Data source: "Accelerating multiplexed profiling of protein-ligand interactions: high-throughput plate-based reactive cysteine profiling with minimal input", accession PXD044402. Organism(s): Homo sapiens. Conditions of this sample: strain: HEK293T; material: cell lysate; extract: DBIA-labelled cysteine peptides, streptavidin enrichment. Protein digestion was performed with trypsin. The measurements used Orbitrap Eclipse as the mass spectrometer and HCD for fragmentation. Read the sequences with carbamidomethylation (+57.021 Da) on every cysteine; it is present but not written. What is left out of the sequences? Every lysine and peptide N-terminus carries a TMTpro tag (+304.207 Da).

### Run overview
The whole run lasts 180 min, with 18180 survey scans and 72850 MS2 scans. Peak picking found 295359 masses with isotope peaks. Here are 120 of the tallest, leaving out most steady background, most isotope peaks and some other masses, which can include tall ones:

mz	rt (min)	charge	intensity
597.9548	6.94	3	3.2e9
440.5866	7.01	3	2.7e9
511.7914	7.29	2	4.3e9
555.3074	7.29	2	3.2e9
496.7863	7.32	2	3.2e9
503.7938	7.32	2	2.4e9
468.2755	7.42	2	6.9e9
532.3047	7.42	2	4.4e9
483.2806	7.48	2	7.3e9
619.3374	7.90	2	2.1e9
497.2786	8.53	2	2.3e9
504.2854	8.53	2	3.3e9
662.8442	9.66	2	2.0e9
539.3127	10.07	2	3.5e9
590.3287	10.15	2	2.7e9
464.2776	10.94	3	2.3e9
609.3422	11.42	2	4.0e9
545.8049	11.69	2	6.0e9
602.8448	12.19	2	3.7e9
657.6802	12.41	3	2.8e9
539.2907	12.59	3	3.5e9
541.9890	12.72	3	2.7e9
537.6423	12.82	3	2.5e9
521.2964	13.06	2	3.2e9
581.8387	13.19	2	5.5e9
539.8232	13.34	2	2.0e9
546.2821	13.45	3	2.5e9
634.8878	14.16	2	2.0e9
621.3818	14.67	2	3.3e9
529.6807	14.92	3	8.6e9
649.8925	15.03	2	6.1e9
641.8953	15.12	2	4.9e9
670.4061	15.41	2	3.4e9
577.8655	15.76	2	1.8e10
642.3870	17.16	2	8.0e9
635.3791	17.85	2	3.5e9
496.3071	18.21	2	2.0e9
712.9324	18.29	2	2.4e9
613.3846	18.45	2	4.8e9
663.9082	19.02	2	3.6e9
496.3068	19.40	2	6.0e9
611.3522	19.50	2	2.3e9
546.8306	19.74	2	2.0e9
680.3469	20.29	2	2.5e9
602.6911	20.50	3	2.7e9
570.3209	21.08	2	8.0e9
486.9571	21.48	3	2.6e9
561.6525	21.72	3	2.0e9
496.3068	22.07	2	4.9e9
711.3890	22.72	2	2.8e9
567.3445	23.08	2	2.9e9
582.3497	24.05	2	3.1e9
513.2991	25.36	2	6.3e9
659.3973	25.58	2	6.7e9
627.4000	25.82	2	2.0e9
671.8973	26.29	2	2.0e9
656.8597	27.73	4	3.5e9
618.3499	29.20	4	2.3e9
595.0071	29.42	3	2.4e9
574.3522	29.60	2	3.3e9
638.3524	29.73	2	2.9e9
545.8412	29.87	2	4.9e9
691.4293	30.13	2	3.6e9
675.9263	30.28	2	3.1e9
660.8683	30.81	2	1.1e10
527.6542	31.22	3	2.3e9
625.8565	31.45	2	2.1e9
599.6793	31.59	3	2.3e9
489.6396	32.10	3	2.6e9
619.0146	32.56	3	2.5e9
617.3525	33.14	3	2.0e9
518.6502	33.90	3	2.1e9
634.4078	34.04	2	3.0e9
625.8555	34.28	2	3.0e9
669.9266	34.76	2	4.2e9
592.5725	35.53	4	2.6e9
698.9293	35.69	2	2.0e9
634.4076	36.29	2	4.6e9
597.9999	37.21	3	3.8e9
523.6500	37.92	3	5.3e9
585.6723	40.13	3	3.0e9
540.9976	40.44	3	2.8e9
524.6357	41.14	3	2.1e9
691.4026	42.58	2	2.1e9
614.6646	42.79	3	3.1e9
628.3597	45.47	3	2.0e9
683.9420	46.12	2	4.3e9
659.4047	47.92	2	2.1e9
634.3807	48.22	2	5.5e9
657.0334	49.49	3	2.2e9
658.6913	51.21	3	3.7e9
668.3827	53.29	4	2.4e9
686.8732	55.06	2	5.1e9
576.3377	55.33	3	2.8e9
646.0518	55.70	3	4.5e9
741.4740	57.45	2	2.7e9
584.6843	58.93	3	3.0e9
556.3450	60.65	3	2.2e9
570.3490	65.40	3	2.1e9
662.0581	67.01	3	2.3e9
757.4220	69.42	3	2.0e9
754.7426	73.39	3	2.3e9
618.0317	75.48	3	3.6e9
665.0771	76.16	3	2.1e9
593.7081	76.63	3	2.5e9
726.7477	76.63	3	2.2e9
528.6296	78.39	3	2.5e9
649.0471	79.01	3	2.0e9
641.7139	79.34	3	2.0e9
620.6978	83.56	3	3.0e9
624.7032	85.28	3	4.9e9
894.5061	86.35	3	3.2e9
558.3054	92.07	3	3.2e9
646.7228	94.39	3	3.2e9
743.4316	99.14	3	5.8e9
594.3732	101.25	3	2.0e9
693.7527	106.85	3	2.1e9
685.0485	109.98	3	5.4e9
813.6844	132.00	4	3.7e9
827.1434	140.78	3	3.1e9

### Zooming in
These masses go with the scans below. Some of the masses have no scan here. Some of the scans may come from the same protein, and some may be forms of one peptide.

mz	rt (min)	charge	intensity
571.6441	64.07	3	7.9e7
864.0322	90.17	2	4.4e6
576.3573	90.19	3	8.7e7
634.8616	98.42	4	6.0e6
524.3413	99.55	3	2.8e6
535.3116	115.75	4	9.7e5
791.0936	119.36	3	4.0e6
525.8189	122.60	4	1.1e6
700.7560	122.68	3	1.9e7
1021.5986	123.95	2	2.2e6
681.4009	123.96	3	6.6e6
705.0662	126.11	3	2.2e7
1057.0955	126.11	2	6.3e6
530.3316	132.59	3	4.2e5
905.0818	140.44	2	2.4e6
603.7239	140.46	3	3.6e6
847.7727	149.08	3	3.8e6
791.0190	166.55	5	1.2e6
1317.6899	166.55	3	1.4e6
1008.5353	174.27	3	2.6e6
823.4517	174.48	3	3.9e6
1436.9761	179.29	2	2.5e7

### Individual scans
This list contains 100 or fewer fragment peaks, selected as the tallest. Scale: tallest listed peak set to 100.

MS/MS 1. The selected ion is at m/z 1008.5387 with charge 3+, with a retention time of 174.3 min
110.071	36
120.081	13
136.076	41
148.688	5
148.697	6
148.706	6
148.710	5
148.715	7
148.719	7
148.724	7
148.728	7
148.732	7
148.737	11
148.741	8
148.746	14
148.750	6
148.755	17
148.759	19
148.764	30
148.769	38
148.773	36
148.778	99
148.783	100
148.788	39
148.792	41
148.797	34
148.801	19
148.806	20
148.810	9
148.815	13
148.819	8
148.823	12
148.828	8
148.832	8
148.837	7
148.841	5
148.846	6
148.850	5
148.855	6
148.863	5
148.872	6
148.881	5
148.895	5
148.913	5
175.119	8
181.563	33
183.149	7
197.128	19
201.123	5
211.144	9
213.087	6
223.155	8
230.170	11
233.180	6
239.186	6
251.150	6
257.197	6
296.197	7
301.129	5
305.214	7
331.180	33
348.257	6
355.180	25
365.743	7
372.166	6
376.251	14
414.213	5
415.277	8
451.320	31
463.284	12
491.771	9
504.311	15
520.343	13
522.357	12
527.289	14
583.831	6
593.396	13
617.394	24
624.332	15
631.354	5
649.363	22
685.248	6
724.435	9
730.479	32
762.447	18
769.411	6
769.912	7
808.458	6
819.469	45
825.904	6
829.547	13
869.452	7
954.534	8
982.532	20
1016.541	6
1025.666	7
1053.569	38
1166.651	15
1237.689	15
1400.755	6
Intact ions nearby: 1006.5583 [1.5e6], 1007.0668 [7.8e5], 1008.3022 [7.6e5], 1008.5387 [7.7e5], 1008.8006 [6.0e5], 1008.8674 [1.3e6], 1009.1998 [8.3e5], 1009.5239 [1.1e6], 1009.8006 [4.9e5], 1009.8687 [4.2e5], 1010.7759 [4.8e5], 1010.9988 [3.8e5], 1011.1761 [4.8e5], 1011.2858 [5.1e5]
Interpreted peaks:
ion	m/z
y1 +K	451.320
y2 +A	522.357
y3 +A	593.396
y4 +M	724.435
y6 +YE	1016.541
b1 +A	376.251
b2 +S	463.284
b3 +W	649.363
b4 +I	762.447
b5 +G	819.469
b6 +Y	982.532
b7 +A	1053.569
b8 +I	1166.651
b9 +A	1237.689
b10 +Y	1400.755
b11 2+ +H	769.411
b3-H2O	631.354
a1	348.257
a6	954.534
internal-AYH	372.166
internal-YHL	414.213
Imm-H	110.071
Imm-Y	136.076
cleaved tag	305.214
b11 2+ isotope	769.912
Interpretation: ASWIGYAIAYHLLEDYEMAAK, 0.99

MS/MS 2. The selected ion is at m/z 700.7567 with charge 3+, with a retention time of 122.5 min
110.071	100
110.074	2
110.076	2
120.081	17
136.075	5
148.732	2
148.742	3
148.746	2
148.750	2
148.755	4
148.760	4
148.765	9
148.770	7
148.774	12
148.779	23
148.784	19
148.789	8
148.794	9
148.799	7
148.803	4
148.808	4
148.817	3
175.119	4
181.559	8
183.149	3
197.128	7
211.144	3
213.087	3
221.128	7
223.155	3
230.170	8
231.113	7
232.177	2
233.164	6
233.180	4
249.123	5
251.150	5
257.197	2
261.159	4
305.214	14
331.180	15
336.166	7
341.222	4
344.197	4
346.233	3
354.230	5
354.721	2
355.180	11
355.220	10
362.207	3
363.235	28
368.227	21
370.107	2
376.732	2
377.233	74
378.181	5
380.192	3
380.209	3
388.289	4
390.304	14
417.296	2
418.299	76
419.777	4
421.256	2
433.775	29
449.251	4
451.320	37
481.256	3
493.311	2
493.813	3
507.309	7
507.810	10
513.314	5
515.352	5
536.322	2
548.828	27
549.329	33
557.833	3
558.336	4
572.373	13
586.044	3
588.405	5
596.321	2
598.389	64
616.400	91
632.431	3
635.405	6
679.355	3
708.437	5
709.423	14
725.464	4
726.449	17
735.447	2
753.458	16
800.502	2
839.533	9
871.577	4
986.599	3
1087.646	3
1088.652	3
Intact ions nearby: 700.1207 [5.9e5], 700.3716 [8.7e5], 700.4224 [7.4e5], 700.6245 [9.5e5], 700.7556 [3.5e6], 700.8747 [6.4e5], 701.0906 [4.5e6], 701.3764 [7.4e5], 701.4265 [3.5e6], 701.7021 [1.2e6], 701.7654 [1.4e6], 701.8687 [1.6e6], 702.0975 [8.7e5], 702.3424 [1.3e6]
Interpreted peaks:
ion	m/z
y1 +K	451.320
y2 +F	598.389
y3 +Q	726.449
y4 +I	839.533
y5 +F	986.599
y6 +T	1087.646
b1 +I	418.299
b2 +P	515.352
b3 +T	616.400
b4 +H	753.458
b4 2+	377.233
b5 2+ +L	433.775
b6 2+ +F	507.309
b7 2+ +T	557.833
y3-H2O	708.437
y3-NH3	709.423
b4-H2O	735.447
b4-H2O 2+	368.227
b7-H2O 2+	548.828
a1	390.304
a3	588.405
a4	725.464
internal-FT-CO	221.128
internal-HL-CO	223.155
internal-FT-H2O	231.113
internal-LF-CO	233.164
internal-FT	249.123
internal-HL	251.150
internal-LF	261.159
internal-PTH	336.166
internal-LFT-H2O	344.197
internal-LFT	362.207
internal-PTHL	449.251
internal-PTHLF	596.321
Imm-H	110.071
Imm-F	120.081
cleaved tag	305.214
b7-H2O 2+ isotope	549.329
b7 2+ isotope	558.336
y6 isotope	1088.652
Interpretation: IPTHLFTFIQFK, 0.99

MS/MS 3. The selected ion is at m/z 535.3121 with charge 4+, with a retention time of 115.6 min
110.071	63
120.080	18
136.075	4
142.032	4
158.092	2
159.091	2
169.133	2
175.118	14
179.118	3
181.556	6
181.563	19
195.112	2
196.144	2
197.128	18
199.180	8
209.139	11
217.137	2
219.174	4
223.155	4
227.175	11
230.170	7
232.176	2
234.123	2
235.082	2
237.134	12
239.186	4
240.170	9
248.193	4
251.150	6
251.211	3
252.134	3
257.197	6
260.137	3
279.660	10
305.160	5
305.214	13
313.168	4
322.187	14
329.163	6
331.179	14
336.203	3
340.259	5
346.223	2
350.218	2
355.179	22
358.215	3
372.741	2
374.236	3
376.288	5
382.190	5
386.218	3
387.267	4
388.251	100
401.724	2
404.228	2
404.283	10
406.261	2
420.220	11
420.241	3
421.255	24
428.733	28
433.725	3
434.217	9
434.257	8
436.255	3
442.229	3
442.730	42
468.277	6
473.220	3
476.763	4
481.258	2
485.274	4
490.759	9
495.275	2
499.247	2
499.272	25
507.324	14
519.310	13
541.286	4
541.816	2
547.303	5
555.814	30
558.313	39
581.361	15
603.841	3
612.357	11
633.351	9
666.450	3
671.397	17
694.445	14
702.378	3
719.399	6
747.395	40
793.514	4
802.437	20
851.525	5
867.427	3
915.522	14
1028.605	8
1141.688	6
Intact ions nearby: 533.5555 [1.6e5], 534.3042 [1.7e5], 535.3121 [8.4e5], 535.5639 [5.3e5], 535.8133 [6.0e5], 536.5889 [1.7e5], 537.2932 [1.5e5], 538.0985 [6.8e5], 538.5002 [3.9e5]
Interpreted peaks:
ion	m/z
y1 +R	175.118
y2 +F	322.187
y3 +V	421.255
y4 +H	558.313
y4 2+	279.660
y5 +I	671.397
y5 2+	336.203
y6 +M	802.437
y6 2+	401.724
y7 +L	915.522
y8 +L	1028.605
y9 +L	1141.688
b1 +V	404.283
b2 +D	519.310
b3 +N	633.351
b4 +N	747.395
b5 2+ +H	442.730
b6 2+ +L	499.272
b7 2+ +L	555.814
b8 2+ +L	612.357
y1-NH3	158.092
y2-NH3	305.160
y3-NH3	404.228
y4-NH3	541.286
b5-NH3	867.427
b5-H2O 2+	433.725
b5-NH3 2+	434.217
b6-NH3 2+	490.759
b7-NH3 2+	547.303
b8-NH3 2+	603.841
a1	376.288
a4	719.399
internal-LL-CO	199.180
internal-HV-CO	209.139
internal-HL-CO	223.155
internal-LL	227.175
internal-HV	237.134
internal-HL	251.150
internal-LLL	340.259
internal-IHV	350.218
internal-LLM	358.215
internal-MIH	382.190
internal-MIHV	481.258
internal-LMIH	495.275
Imm-H	110.071
Imm-F	120.080
cleaved tag	305.214
Interpretation: VDNNHLLLLMIHVFR, 0.99

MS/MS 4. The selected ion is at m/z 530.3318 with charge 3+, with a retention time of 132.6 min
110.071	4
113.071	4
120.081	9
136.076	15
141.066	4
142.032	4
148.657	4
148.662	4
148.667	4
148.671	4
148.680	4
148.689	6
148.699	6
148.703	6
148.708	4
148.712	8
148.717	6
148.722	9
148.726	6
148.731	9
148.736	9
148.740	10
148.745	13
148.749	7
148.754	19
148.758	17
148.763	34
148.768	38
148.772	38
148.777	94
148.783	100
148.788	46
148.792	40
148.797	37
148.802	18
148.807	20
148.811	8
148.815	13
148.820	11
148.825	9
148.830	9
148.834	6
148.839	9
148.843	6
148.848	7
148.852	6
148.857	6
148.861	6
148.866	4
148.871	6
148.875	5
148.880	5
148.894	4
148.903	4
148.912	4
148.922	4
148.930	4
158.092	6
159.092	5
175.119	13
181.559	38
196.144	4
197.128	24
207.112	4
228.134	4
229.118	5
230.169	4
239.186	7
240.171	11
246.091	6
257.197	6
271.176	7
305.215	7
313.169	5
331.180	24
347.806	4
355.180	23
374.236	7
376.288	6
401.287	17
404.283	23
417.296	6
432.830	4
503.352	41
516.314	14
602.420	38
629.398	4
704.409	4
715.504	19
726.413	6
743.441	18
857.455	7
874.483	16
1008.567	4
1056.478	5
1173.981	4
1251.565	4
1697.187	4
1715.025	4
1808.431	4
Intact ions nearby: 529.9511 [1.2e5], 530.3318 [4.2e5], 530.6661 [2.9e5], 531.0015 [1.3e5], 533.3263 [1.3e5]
Interpreted peaks:
ion	m/z
y1 +R	175.119
y3 +LL	401.287
y4 +D	516.314
y5 +I	629.398
y6 +N	743.441
y7 +M	874.483
b1 +V	404.283
b2 +V	503.352
b3 +V	602.420
b4 +L	715.504
y1-NH3	158.092
y2-NH3	271.176
y6-NH3	726.413
y7-NH3	857.455
a1	376.288
cleaved tag	305.215
Interpretation: VVVLMNIDLLR, 0.99

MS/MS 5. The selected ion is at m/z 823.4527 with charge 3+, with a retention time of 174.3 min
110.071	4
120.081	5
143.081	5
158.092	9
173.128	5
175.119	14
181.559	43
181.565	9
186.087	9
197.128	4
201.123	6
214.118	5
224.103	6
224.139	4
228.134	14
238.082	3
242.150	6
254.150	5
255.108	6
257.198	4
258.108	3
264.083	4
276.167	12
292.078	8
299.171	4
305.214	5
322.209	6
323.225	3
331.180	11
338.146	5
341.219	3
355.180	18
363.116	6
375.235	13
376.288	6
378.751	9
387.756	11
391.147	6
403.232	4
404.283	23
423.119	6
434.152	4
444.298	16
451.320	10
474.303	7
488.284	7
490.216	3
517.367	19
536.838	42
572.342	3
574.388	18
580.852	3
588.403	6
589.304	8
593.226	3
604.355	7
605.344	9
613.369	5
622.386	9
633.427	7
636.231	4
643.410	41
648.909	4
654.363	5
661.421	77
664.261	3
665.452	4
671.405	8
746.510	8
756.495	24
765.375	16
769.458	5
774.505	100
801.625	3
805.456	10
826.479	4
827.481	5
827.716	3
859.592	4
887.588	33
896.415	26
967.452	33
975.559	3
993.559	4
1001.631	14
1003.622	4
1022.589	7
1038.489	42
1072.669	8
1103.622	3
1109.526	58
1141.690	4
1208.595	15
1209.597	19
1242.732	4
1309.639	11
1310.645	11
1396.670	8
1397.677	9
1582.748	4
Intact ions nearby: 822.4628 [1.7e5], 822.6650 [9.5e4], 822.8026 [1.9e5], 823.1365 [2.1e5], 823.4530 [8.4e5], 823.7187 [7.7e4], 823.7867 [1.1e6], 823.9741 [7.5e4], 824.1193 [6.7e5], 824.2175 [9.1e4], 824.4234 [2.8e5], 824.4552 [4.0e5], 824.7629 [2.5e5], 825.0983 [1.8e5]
Interpreted peaks:
ion	m/z
y1 +R	175.119
y2 +T	276.167
y3 +V	375.235
y4 +V	474.303
y5 +M	605.344
y6 +C	765.375
y7 +M	896.415
y8 +A	967.452
y9 +A	1038.489
y10 +A	1109.526
y11 +V	1208.595
y12 +T	1309.639
y13 +S	1396.670
b1 +V	404.283
b2 +L	517.367
b3 +G	574.388
b4 +S	661.421
b5 +I	774.505
b6 +L	887.588
b7 +N	1001.631
b8 +A	1072.669
y1-NH3	158.092
b4-H2O	643.410
b5-H2O	756.495
b9-H2O	1141.690
b10-H2O	1242.732
a1	376.288
a4	633.427
a5	746.510
a6	859.592
internal-AA	143.081
internal-SI-CO	173.128
internal-NA	186.087
internal-SI	201.123
internal-AAA	214.118
internal-LN	228.134
internal-VAA	242.150
internal-MC-CO	264.083
internal-MC	292.078
internal-LNA	299.171
internal-ILN	341.219
internal-AMC	363.116
internal-CMV	391.147
internal-MCM	423.119
internal-AAMC	434.152
internal-CMVV	490.216
cleaved tag	305.214
y11 isotope	1209.597
y12 isotope	1310.645
y13 isotope	1397.677
Interpretation: VLGSILNASTVAAAMCMVVTR, 0.99

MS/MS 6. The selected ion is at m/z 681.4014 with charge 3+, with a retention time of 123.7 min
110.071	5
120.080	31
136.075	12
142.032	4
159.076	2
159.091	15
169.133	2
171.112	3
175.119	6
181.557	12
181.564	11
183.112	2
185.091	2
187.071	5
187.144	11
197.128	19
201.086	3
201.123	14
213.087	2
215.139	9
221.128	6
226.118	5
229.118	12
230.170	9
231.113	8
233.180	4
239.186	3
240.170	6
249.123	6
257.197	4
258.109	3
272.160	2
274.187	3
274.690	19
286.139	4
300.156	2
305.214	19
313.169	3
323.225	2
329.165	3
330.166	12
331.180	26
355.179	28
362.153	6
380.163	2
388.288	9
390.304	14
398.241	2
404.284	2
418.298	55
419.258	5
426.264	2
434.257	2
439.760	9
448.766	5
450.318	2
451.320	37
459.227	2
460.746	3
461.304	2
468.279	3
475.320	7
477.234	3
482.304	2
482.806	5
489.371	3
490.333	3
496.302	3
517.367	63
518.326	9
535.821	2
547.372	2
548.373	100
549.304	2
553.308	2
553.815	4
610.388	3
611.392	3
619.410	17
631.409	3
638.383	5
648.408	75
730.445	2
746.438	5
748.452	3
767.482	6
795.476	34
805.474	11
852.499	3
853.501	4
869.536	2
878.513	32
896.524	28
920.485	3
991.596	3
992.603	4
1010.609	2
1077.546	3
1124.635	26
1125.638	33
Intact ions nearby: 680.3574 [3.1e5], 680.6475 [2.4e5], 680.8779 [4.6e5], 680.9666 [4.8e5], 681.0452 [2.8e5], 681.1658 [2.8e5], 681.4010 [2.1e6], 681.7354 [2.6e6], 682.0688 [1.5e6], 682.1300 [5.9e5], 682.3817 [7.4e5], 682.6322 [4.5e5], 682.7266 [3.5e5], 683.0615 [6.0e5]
Interpreted peaks:
ion	m/z
y1 +K	451.320
y2 +P	548.373
y2 2+	274.690
y3 +A	619.410
y4 +E	748.452
y5 +G	805.474
b1 +I	418.298
b2 +V	517.367
b3 +M	648.408
b4 +F	795.476
b5 +T	896.524
b7 +ID	1124.635
y4-H2O	730.445
b5-H2O	878.513
b6-H2O	991.596
a1	390.304
a2	489.371
a4	767.482
internal-GE-CO	159.076
internal-IG	171.112
internal-GE	187.071
internal-TI-CO	187.144
internal-TI-H2O	197.128
internal-EA	201.086
internal-ID-CO	201.123
internal-TI	215.139
internal-FT-CO	221.128
internal-ID	229.118
internal-FT-H2O	231.113
internal-FT	249.123
internal-GEA	258.109
internal-DIG	286.139
internal-IGE	300.156
internal-TID	330.166
internal-MFT-H2O	362.153
internal-MFT	380.163
internal-FTID	477.234
Imm-F	120.080
cleaved tag	305.214
b7 isotope	1125.638
Interpretation: IVMFTIDIGEAPK, 0.99

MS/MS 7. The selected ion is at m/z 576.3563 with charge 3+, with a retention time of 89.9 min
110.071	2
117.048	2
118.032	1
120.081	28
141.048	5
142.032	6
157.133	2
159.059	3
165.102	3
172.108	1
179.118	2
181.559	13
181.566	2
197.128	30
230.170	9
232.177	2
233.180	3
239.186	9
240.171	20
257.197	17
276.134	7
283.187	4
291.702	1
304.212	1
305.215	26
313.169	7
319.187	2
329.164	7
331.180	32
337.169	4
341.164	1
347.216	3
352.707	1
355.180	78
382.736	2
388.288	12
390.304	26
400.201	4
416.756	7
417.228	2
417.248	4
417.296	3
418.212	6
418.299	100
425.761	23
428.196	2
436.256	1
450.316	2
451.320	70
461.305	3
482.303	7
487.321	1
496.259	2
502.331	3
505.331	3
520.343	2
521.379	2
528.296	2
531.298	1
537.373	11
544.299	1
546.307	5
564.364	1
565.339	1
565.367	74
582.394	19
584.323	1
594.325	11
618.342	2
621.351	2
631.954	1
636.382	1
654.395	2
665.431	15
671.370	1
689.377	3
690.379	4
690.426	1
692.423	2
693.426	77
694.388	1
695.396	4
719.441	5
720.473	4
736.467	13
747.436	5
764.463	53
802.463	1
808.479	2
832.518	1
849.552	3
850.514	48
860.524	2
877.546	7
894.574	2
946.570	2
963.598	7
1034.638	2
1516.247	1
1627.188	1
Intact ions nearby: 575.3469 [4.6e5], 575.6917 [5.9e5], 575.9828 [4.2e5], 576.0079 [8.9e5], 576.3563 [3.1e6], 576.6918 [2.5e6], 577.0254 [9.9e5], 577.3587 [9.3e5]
Interpreted peaks:
ion	m/z
y1 +K	451.320
y2 2+ +N	283.187
y3 +Q	693.426
y3 2+	347.216
y5 +AL	877.546
b1 +L	418.299
b2 +F	565.367
b4 +Q[Deamidated]R	850.514
b4 2+	425.761
b6 +AL	1034.638
y5-NH3	860.524
b4-H2O 2+	416.756
b4-NH3 2+	417.248
a1	390.304
a2	537.373
Imm-F	120.081
cleaved tag	305.215
Interpretation: LFQ[Deamidated]RALQNK, 0.90

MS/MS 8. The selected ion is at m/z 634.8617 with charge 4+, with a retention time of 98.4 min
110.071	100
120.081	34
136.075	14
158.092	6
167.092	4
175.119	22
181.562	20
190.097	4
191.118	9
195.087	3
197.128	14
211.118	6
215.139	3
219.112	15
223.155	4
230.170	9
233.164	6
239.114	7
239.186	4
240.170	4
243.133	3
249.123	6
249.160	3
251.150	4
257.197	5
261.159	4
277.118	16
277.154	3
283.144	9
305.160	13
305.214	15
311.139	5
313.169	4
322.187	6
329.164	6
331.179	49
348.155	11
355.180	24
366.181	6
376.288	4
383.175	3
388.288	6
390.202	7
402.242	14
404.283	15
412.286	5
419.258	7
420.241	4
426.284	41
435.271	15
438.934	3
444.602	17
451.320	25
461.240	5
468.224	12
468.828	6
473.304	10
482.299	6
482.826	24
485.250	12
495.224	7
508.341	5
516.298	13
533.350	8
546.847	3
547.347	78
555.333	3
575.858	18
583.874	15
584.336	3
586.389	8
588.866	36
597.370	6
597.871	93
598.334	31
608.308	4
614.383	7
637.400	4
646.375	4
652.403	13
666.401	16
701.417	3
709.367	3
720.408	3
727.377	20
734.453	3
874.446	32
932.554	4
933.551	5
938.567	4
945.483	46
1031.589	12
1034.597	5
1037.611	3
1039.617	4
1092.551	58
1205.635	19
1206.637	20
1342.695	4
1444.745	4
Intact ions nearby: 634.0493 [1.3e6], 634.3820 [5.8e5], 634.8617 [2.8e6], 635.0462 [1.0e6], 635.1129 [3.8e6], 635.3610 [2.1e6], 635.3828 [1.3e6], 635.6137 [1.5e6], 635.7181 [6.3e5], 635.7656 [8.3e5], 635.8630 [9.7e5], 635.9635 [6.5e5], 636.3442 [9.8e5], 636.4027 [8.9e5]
Interpreted peaks:
ion	m/z
y1 +R	175.119
y2 +F	322.187
y3 +Y	485.250
y4 +I	598.334
y5 +E	727.377
y6 +F	874.446
y7 +A	945.483
y8 +F	1092.551
y9 +L	1205.635
y10 +H	1342.695
b1 +N	419.258
b2 2+ +K	426.284
b3 2+ +I	482.826
b4 2+ +E	547.347
b5 2+ +T	597.871
b6 2+ +H	666.401
b6 3+	444.602
b7 3+ +L	482.299
y1-NH3	158.092
y2-NH3	305.160
y3-NH3	468.224
y5-H2O	709.367
b5-H2O 2+	588.866
internal-FA-CO	191.118
internal-TH-CO	211.118
internal-IE-CO	215.139
internal-FA	219.112
internal-HL-CO	223.155
internal-LF-CO	233.164
internal-TH	239.114
internal-IE	243.133
internal-FE-CO	249.123
internal-IY-CO	249.160
internal-HL	251.150
internal-LF	261.159
internal-FE	277.118
internal-IY	277.154
internal-YF-CO	283.144
internal-YF	311.139
internal-AFE	348.155
internal-FAF	366.181
internal-FEI	390.202
internal-AFEI	461.240
internal-FAFE	495.224
Imm-H	110.071
Imm-F	120.081
Imm-Y	136.075
cleaved tag	305.214
y9 isotope	1206.637
Interpretation: NKIETHLFAFEIYFR, 0.99

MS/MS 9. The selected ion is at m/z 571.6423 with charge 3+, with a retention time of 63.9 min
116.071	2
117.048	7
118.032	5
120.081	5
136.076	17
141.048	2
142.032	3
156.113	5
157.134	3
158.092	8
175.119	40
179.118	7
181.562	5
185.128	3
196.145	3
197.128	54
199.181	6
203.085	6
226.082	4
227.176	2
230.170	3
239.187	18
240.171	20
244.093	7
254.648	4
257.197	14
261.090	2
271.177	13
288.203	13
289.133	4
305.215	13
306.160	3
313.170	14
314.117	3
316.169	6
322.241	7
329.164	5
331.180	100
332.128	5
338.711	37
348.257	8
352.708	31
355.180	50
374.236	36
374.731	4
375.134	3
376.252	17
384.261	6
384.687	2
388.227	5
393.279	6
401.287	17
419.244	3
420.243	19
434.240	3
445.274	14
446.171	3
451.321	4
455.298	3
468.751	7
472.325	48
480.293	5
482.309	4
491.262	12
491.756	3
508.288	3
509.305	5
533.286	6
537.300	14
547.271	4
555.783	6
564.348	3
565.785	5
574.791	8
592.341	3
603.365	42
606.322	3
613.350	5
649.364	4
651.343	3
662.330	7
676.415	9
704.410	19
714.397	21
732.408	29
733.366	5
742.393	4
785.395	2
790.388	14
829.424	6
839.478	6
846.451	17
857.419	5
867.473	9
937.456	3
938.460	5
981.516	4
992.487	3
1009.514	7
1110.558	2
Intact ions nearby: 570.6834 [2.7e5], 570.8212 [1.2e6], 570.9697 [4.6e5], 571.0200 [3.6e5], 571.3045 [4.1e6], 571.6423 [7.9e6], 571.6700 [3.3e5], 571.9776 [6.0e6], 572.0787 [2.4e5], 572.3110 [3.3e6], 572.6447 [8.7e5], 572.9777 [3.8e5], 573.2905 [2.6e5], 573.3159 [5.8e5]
Interpreted peaks:
ion	m/z
y1 +R	175.119
y2 +L	288.203
y7	867.473
y7 2+	434.240
y8 +N	981.516
y8 2+	491.262
y9 +E	1110.558
y9 2+	555.783
b1 +A	376.252
b5	846.451
y1-NH3	158.092
y2-NH3	271.177
y9-NH3 2+	547.271
b5-NH3	829.424
a1	348.257
Imm-Y	136.076
Interpretation: ALNENSLESYLR, 0.40

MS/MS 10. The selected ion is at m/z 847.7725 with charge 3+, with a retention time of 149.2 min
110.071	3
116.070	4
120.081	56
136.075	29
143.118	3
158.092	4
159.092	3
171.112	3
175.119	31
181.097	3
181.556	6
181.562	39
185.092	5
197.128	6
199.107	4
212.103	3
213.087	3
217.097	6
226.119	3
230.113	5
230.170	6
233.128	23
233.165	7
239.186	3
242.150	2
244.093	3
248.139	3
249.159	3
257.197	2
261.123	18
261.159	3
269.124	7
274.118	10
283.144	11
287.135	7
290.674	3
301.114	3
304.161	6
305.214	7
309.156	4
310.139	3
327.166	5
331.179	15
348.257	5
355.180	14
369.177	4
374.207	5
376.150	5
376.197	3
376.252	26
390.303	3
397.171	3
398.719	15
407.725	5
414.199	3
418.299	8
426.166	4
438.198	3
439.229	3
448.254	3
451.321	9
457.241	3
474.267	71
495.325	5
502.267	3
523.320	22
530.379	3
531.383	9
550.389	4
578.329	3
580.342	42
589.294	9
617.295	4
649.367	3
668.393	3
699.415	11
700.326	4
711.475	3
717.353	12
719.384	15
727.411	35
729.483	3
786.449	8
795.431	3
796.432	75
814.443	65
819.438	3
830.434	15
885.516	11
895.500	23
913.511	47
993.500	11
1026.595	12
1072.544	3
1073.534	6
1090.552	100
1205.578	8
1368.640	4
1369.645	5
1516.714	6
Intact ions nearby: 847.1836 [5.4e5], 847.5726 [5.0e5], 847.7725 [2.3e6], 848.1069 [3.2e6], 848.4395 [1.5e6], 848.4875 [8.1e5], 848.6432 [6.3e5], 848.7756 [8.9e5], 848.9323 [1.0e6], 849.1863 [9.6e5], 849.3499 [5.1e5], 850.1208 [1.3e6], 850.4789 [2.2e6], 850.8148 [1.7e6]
Interpreted peaks:
ion	m/z
y1 +R	175.119
y2 +E	304.161
y4 +GI	474.267
y5 +D	589.294
y6 +Q	717.353
y7 +L	830.434
y8 +Y	993.500
y9 +P	1090.552
y10 +D	1205.578
y11 +Y	1368.640
b1 +A	376.252
b2 +F	523.320
b3 +G	580.342
b4 +F	727.411
b5 +S	814.443
b6 +V	913.511
b7 +I	1026.595
y1-NH3	158.092
y2-NH3	287.135
y4-NH3	457.241
y6-NH3	700.326
y9-H2O	1072.544
y9-NH3	1073.534
b5-H2O	796.432
b6-H2O	895.500
a1	348.257
a2	495.325
a4	699.415
a5	786.449
a6	885.516
internal-GI-CO	143.118
internal-GI	171.112
internal-DP-CO	185.092
internal-DP	213.087
internal-PY-CO	233.128
internal-IF-CO	233.165
internal-LQ	242.150
internal-QD	244.093
internal-PY	261.123
internal-IF	261.159
internal-QDG	301.114
internal-PYL	374.207
internal-YDP	376.150
internal-LQDG	414.199
internal-FYD	426.166
internal-PYLQ	502.267
internal-PYLQD	617.295
Imm-F	120.081
Imm-Y	136.075
cleaved tag	305.214
y11 isotope	1369.645
Interpretation: AFGFSVIFYDPYLQDGIER, 0.99

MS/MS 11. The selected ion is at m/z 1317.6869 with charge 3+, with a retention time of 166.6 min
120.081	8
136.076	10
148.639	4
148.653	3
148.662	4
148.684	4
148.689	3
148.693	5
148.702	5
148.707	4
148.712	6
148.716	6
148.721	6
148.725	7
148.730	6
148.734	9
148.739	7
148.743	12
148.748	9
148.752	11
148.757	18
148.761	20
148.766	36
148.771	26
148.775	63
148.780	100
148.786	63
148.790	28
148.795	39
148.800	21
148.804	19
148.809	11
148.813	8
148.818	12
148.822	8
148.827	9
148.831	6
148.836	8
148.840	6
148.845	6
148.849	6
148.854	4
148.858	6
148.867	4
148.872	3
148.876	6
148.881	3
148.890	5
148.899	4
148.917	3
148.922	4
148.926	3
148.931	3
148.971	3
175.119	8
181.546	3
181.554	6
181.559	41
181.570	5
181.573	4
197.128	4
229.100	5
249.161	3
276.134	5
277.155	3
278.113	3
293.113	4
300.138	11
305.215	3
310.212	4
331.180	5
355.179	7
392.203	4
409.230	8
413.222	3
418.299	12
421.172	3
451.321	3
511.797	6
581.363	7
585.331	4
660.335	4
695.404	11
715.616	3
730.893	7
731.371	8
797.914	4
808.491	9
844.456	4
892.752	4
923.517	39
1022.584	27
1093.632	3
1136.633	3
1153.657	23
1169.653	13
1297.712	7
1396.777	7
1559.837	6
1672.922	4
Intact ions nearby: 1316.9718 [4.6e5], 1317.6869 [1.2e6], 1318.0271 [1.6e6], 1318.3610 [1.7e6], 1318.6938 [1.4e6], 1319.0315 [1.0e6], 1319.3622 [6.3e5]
Interpreted peaks:
ion	m/z
y1 +R	175.119
y3 +PH	409.230
y5 +HN	660.335
y6 +A	731.371
y7 +L	844.456
y10 +PVL	1153.657
y13 +GSV	1396.777
y14 +Y	1559.837
y15 +L	1672.922
b1 +L	418.299
b2 +Y	581.363
b3 +N	695.404
b4 +L	808.491
b5 +D	923.517
b6 +V	1022.584
b7 +F	1169.653
b8 +Q	1297.712
y3-NH3	392.203
y10-NH3	1136.633
internal-PMA	300.138
internal-PVL	310.212
internal-PMAL	413.222
internal-QYE	421.172
Imm-F	120.081
Imm-Y	136.076
cleaved tag	305.215
Interpretation: LYNLDVFQYELYNPMALYGSVPVLLAHNPHR, 0.90

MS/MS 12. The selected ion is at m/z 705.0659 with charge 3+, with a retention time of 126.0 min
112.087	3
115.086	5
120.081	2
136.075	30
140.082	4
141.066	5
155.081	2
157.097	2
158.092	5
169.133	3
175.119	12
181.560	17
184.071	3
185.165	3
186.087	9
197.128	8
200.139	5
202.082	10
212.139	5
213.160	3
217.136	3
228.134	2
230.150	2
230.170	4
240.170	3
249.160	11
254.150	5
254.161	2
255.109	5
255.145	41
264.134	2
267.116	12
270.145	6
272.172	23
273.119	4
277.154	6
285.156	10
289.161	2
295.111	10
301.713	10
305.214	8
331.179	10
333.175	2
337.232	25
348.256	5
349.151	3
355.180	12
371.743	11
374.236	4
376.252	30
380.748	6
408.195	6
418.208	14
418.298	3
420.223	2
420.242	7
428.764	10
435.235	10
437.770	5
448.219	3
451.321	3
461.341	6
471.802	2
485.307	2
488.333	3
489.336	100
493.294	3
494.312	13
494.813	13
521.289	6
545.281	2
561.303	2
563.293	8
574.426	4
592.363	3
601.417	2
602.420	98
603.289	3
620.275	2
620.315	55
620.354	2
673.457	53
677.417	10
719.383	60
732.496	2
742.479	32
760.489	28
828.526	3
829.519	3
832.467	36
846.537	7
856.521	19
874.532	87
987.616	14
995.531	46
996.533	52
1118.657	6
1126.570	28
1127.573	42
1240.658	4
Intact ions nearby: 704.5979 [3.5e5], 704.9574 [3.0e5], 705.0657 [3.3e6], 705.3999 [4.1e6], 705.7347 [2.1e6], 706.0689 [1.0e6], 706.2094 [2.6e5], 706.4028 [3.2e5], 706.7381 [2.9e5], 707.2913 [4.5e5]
Interpreted peaks:
ion	m/z
y1 +R	175.119
y2 +P	272.172
y3 +Y	435.235
y4 +Q	563.293
y5 +G	620.315
y6 +V	719.383
y7 +I	832.467
y8 +Y	995.531
y9 +M	1126.570
b1 +A	376.252
b2 +I	489.336
b3 +I	602.420
b4 +A	673.457
b5 +S	760.489
b6 +N	874.532
b7 +I	987.616
b8 +M	1118.657
y1-NH3	158.092
y2-H2O	254.161
y2-NH3	255.145
y3-NH3	418.208
y4-H2O	545.281
y5-NH3	603.289
b5-H2O	742.479
b6-H2O	856.521
a1	348.256
a2	461.341
a3	574.426
a5	732.496
a6	846.537
internal-VG	157.097
internal-SN-H2O	184.071
internal-IV-CO	185.165
internal-GQ	186.087
internal-NI-CO	200.139
internal-SN	202.082
internal-IV	213.160
internal-NI	228.134
internal-YI-CO	249.160
internal-ASN-H2O	255.109
internal-MY-CO	267.116
internal-ASN	273.119
internal-YI	277.154
internal-VGQ	285.156
internal-MY	295.111
internal-GQY	349.151
internal-IMY	408.195
internal-VGQY	448.219
Imm-R-NH3	112.087
Imm-Y	136.075
cleaved tag	305.214
y8 isotope	996.533
Interpretation: AIIASNIMYIVGQYPR, 0.99

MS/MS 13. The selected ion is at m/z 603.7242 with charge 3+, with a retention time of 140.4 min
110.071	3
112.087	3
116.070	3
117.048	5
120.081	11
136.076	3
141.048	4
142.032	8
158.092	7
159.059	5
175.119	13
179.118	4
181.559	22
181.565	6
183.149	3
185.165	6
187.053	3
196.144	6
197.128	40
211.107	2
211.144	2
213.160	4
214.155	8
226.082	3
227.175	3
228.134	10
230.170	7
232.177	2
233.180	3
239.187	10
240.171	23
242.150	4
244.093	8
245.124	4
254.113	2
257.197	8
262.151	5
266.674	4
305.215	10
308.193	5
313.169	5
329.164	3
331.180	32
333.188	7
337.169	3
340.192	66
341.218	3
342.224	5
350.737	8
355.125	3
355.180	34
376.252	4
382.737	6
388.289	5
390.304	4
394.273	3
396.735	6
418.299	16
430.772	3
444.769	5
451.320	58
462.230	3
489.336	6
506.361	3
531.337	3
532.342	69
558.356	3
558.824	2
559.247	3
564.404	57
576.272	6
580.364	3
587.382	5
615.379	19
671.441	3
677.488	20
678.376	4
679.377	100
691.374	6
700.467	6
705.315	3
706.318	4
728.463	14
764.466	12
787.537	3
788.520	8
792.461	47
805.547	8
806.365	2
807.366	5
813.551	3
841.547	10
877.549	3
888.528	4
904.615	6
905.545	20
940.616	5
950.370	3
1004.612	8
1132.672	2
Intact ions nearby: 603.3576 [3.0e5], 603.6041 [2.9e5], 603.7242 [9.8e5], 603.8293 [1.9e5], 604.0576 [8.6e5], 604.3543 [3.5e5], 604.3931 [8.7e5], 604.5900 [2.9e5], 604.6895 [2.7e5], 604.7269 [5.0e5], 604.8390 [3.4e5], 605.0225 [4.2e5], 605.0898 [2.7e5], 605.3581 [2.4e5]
Interpreted peaks:
ion	m/z
y1 +K	451.320
y2 +L	564.404
y3 +I	677.488
y4 +Q	805.547
y5 +V	904.615
b1 +L	418.299
b2 +N	532.342
b3 +M[Oxidation]	679.377
b4 +I	792.461
b5 +L	905.545
b6 +V	1004.612
b7 +Q	1132.672
y4-H2O	787.537
y4-NH3	788.520
b3-CH4SO	615.379
b4-CH4SO	728.463
b5-CH4SO	841.547
b6-CH4SO	940.616
a1	390.304
a4	764.466
a5	877.549
internal-LV-CO	185.165
internal-LV	213.160
internal-QI-CO	214.155
internal-IL	227.175
internal-VQ	228.134
internal-QI	242.150
internal-LVQ	341.218
cleaved tag	305.215
Interpretation: LNM[Oxidation]ILVQILK, 0.99

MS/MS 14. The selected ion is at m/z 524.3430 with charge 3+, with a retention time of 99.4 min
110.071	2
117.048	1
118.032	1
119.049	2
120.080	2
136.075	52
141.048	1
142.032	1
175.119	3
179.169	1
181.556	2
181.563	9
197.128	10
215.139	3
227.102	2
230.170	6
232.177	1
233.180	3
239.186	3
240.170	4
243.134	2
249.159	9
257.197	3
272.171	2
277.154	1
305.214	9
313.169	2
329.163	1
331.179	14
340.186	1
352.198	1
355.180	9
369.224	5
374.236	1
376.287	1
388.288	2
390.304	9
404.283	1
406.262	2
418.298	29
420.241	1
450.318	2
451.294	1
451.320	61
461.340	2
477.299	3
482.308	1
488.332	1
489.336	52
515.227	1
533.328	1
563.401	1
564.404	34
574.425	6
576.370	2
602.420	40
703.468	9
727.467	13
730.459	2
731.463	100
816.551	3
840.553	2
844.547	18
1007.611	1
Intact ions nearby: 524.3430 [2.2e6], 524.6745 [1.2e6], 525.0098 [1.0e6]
Interpreted peaks:
ion	m/z
y1 +K	451.320
y2 +L	564.404
y3 +Y	727.467
y4 +I	840.553
b1 +I	418.298
b2 +A	489.336
b3 +I	602.420
b4 +E	731.463
b5 +I	844.547
b6 +Y	1007.611
y6-NH3 2+	533.328
a1	390.304
a2	461.340
a3	574.425
a4	703.468
a5	816.551
internal-IE-CO	215.139
internal-IE	243.134
internal-IY-CO	249.159
internal-IY	277.154
Imm-Y	136.075
cleaved tag	305.214
Interpretation: IAIEIYLK, 0.99

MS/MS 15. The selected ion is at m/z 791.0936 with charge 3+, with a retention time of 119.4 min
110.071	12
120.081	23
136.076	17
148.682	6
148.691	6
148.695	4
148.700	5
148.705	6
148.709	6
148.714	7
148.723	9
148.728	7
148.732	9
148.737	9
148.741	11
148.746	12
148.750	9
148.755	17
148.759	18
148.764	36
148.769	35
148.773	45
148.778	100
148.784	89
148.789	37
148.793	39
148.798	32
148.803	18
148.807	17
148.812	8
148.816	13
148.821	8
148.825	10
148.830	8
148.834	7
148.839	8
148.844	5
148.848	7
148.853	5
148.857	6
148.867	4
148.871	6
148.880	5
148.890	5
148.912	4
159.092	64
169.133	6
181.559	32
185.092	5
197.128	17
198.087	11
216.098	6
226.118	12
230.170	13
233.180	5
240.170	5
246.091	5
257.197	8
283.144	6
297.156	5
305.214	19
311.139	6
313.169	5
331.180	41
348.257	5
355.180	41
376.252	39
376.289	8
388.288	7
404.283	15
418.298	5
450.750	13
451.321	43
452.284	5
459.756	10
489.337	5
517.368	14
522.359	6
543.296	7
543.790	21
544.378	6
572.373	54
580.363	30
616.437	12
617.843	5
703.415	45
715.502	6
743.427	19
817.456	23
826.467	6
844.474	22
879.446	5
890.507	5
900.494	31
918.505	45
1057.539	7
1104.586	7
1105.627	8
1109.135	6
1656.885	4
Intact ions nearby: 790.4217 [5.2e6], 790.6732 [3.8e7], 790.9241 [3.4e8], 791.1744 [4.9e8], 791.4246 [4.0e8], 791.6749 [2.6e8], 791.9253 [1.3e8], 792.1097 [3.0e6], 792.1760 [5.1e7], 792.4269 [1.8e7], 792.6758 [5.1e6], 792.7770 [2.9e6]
Interpreted peaks:
ion	m/z
y1 +K	451.321
y2 +E	580.363
y3 +Y	743.427
y4 +T	844.474
b1 +A	376.252
b3 +PV	572.373
b4 +M	703.415
b5 +N	817.456
b6 +T	918.505
b7 +W	1104.586
y4-H2O	826.467
b6-H2O	900.494
a1	348.257
a3	544.378
a6	890.507
Imm-F	120.081
Imm-Y	136.076
Imm-W	159.092
cleaved tag	305.214
Interpretation: APVMNTWFYITYEK, 0.99

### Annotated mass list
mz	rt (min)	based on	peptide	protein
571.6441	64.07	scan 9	ALNENSLESYLR (only a guess)	PLEKHM2, if the peptide is right
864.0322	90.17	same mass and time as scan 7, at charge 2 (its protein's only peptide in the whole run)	LFQ[Deamidated]RALQNK	DYNC2H1 (rests on one peptide)
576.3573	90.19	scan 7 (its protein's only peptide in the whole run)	LFQ[Deamidated]RALQNK	DYNC2H1 (rests on one peptide)
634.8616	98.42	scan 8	NKIETHLFAFEIYFR	NAA15
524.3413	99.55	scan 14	IAIEIYLK	NAA15
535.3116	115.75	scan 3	VDNNHLLLLMIHVFR	PLEKHM2
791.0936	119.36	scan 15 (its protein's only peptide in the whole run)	APVMNTWFYITYEK	SPIN1 (or a close relative) (rests on one peptide)
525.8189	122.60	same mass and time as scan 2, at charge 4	IPTHLFTFIQFK	RO60
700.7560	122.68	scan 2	IPTHLFTFIQFK	RO60
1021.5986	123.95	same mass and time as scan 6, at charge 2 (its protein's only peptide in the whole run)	IVMFTIDIGEAPK	TMED2 (rests on one peptide)
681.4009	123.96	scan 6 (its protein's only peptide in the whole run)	IVMFTIDIGEAPK	TMED2 (rests on one peptide)
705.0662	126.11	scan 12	AIIASNIMYIVGQYPR	XPO1
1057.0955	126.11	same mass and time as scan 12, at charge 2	AIIASNIMYIVGQYPR	XPO1
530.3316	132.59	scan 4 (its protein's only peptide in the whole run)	VVVLMNIDLLR	DYNC2H1 (rests on one peptide)
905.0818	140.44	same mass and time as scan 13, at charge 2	LNM[Oxidation]ILVQILK	XPO1
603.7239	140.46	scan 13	LNM[Oxidation]ILVQILK	XPO1
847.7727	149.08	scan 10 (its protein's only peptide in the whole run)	AFGFSVIFYDPYLQDGIER	CTBP2 (rests on one peptide)
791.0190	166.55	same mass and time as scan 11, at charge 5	LYNLDVFQYELYNPMALYGSVPVLLAHNPHR	GANAB
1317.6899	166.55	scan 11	LYNLDVFQYELYNPMALYGSVPVLLAHNPHR	GANAB
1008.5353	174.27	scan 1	ASWIGYAIAYHLLEDYEMAAK	NAA15
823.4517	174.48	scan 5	VLGSILNASTVAAAMCMVVTR	RO60
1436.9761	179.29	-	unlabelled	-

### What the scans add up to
- Scans 1, 8 and 14: 3 peptides of N-alpha-acetyltransferase 15, NatA auxiliary subunit (NAA15, Q9BXJ9). These scans cover residues 149-169, 560-567 and 670-684 of its 866 residues.
- Scans 2 and 5: 2 peptides of RNA-binding protein RO60 (RO60, P10155). These scans cover residues 121-132 and 385-405 of its 538 residues.
- Scans 4 and 7: 2 peptides of Cytoplasmic dynein 2 heavy chain 1 (DYNC2H1, Q8NCM8). These scans cover residues 703-713 and 3526-3534 of its 4307 residues.
- Scans 12 and 13: 2 peptides of Exportin-1 (XPO1, O14980). These scans cover residues 130-139 and 538-553 of its 1071 residues.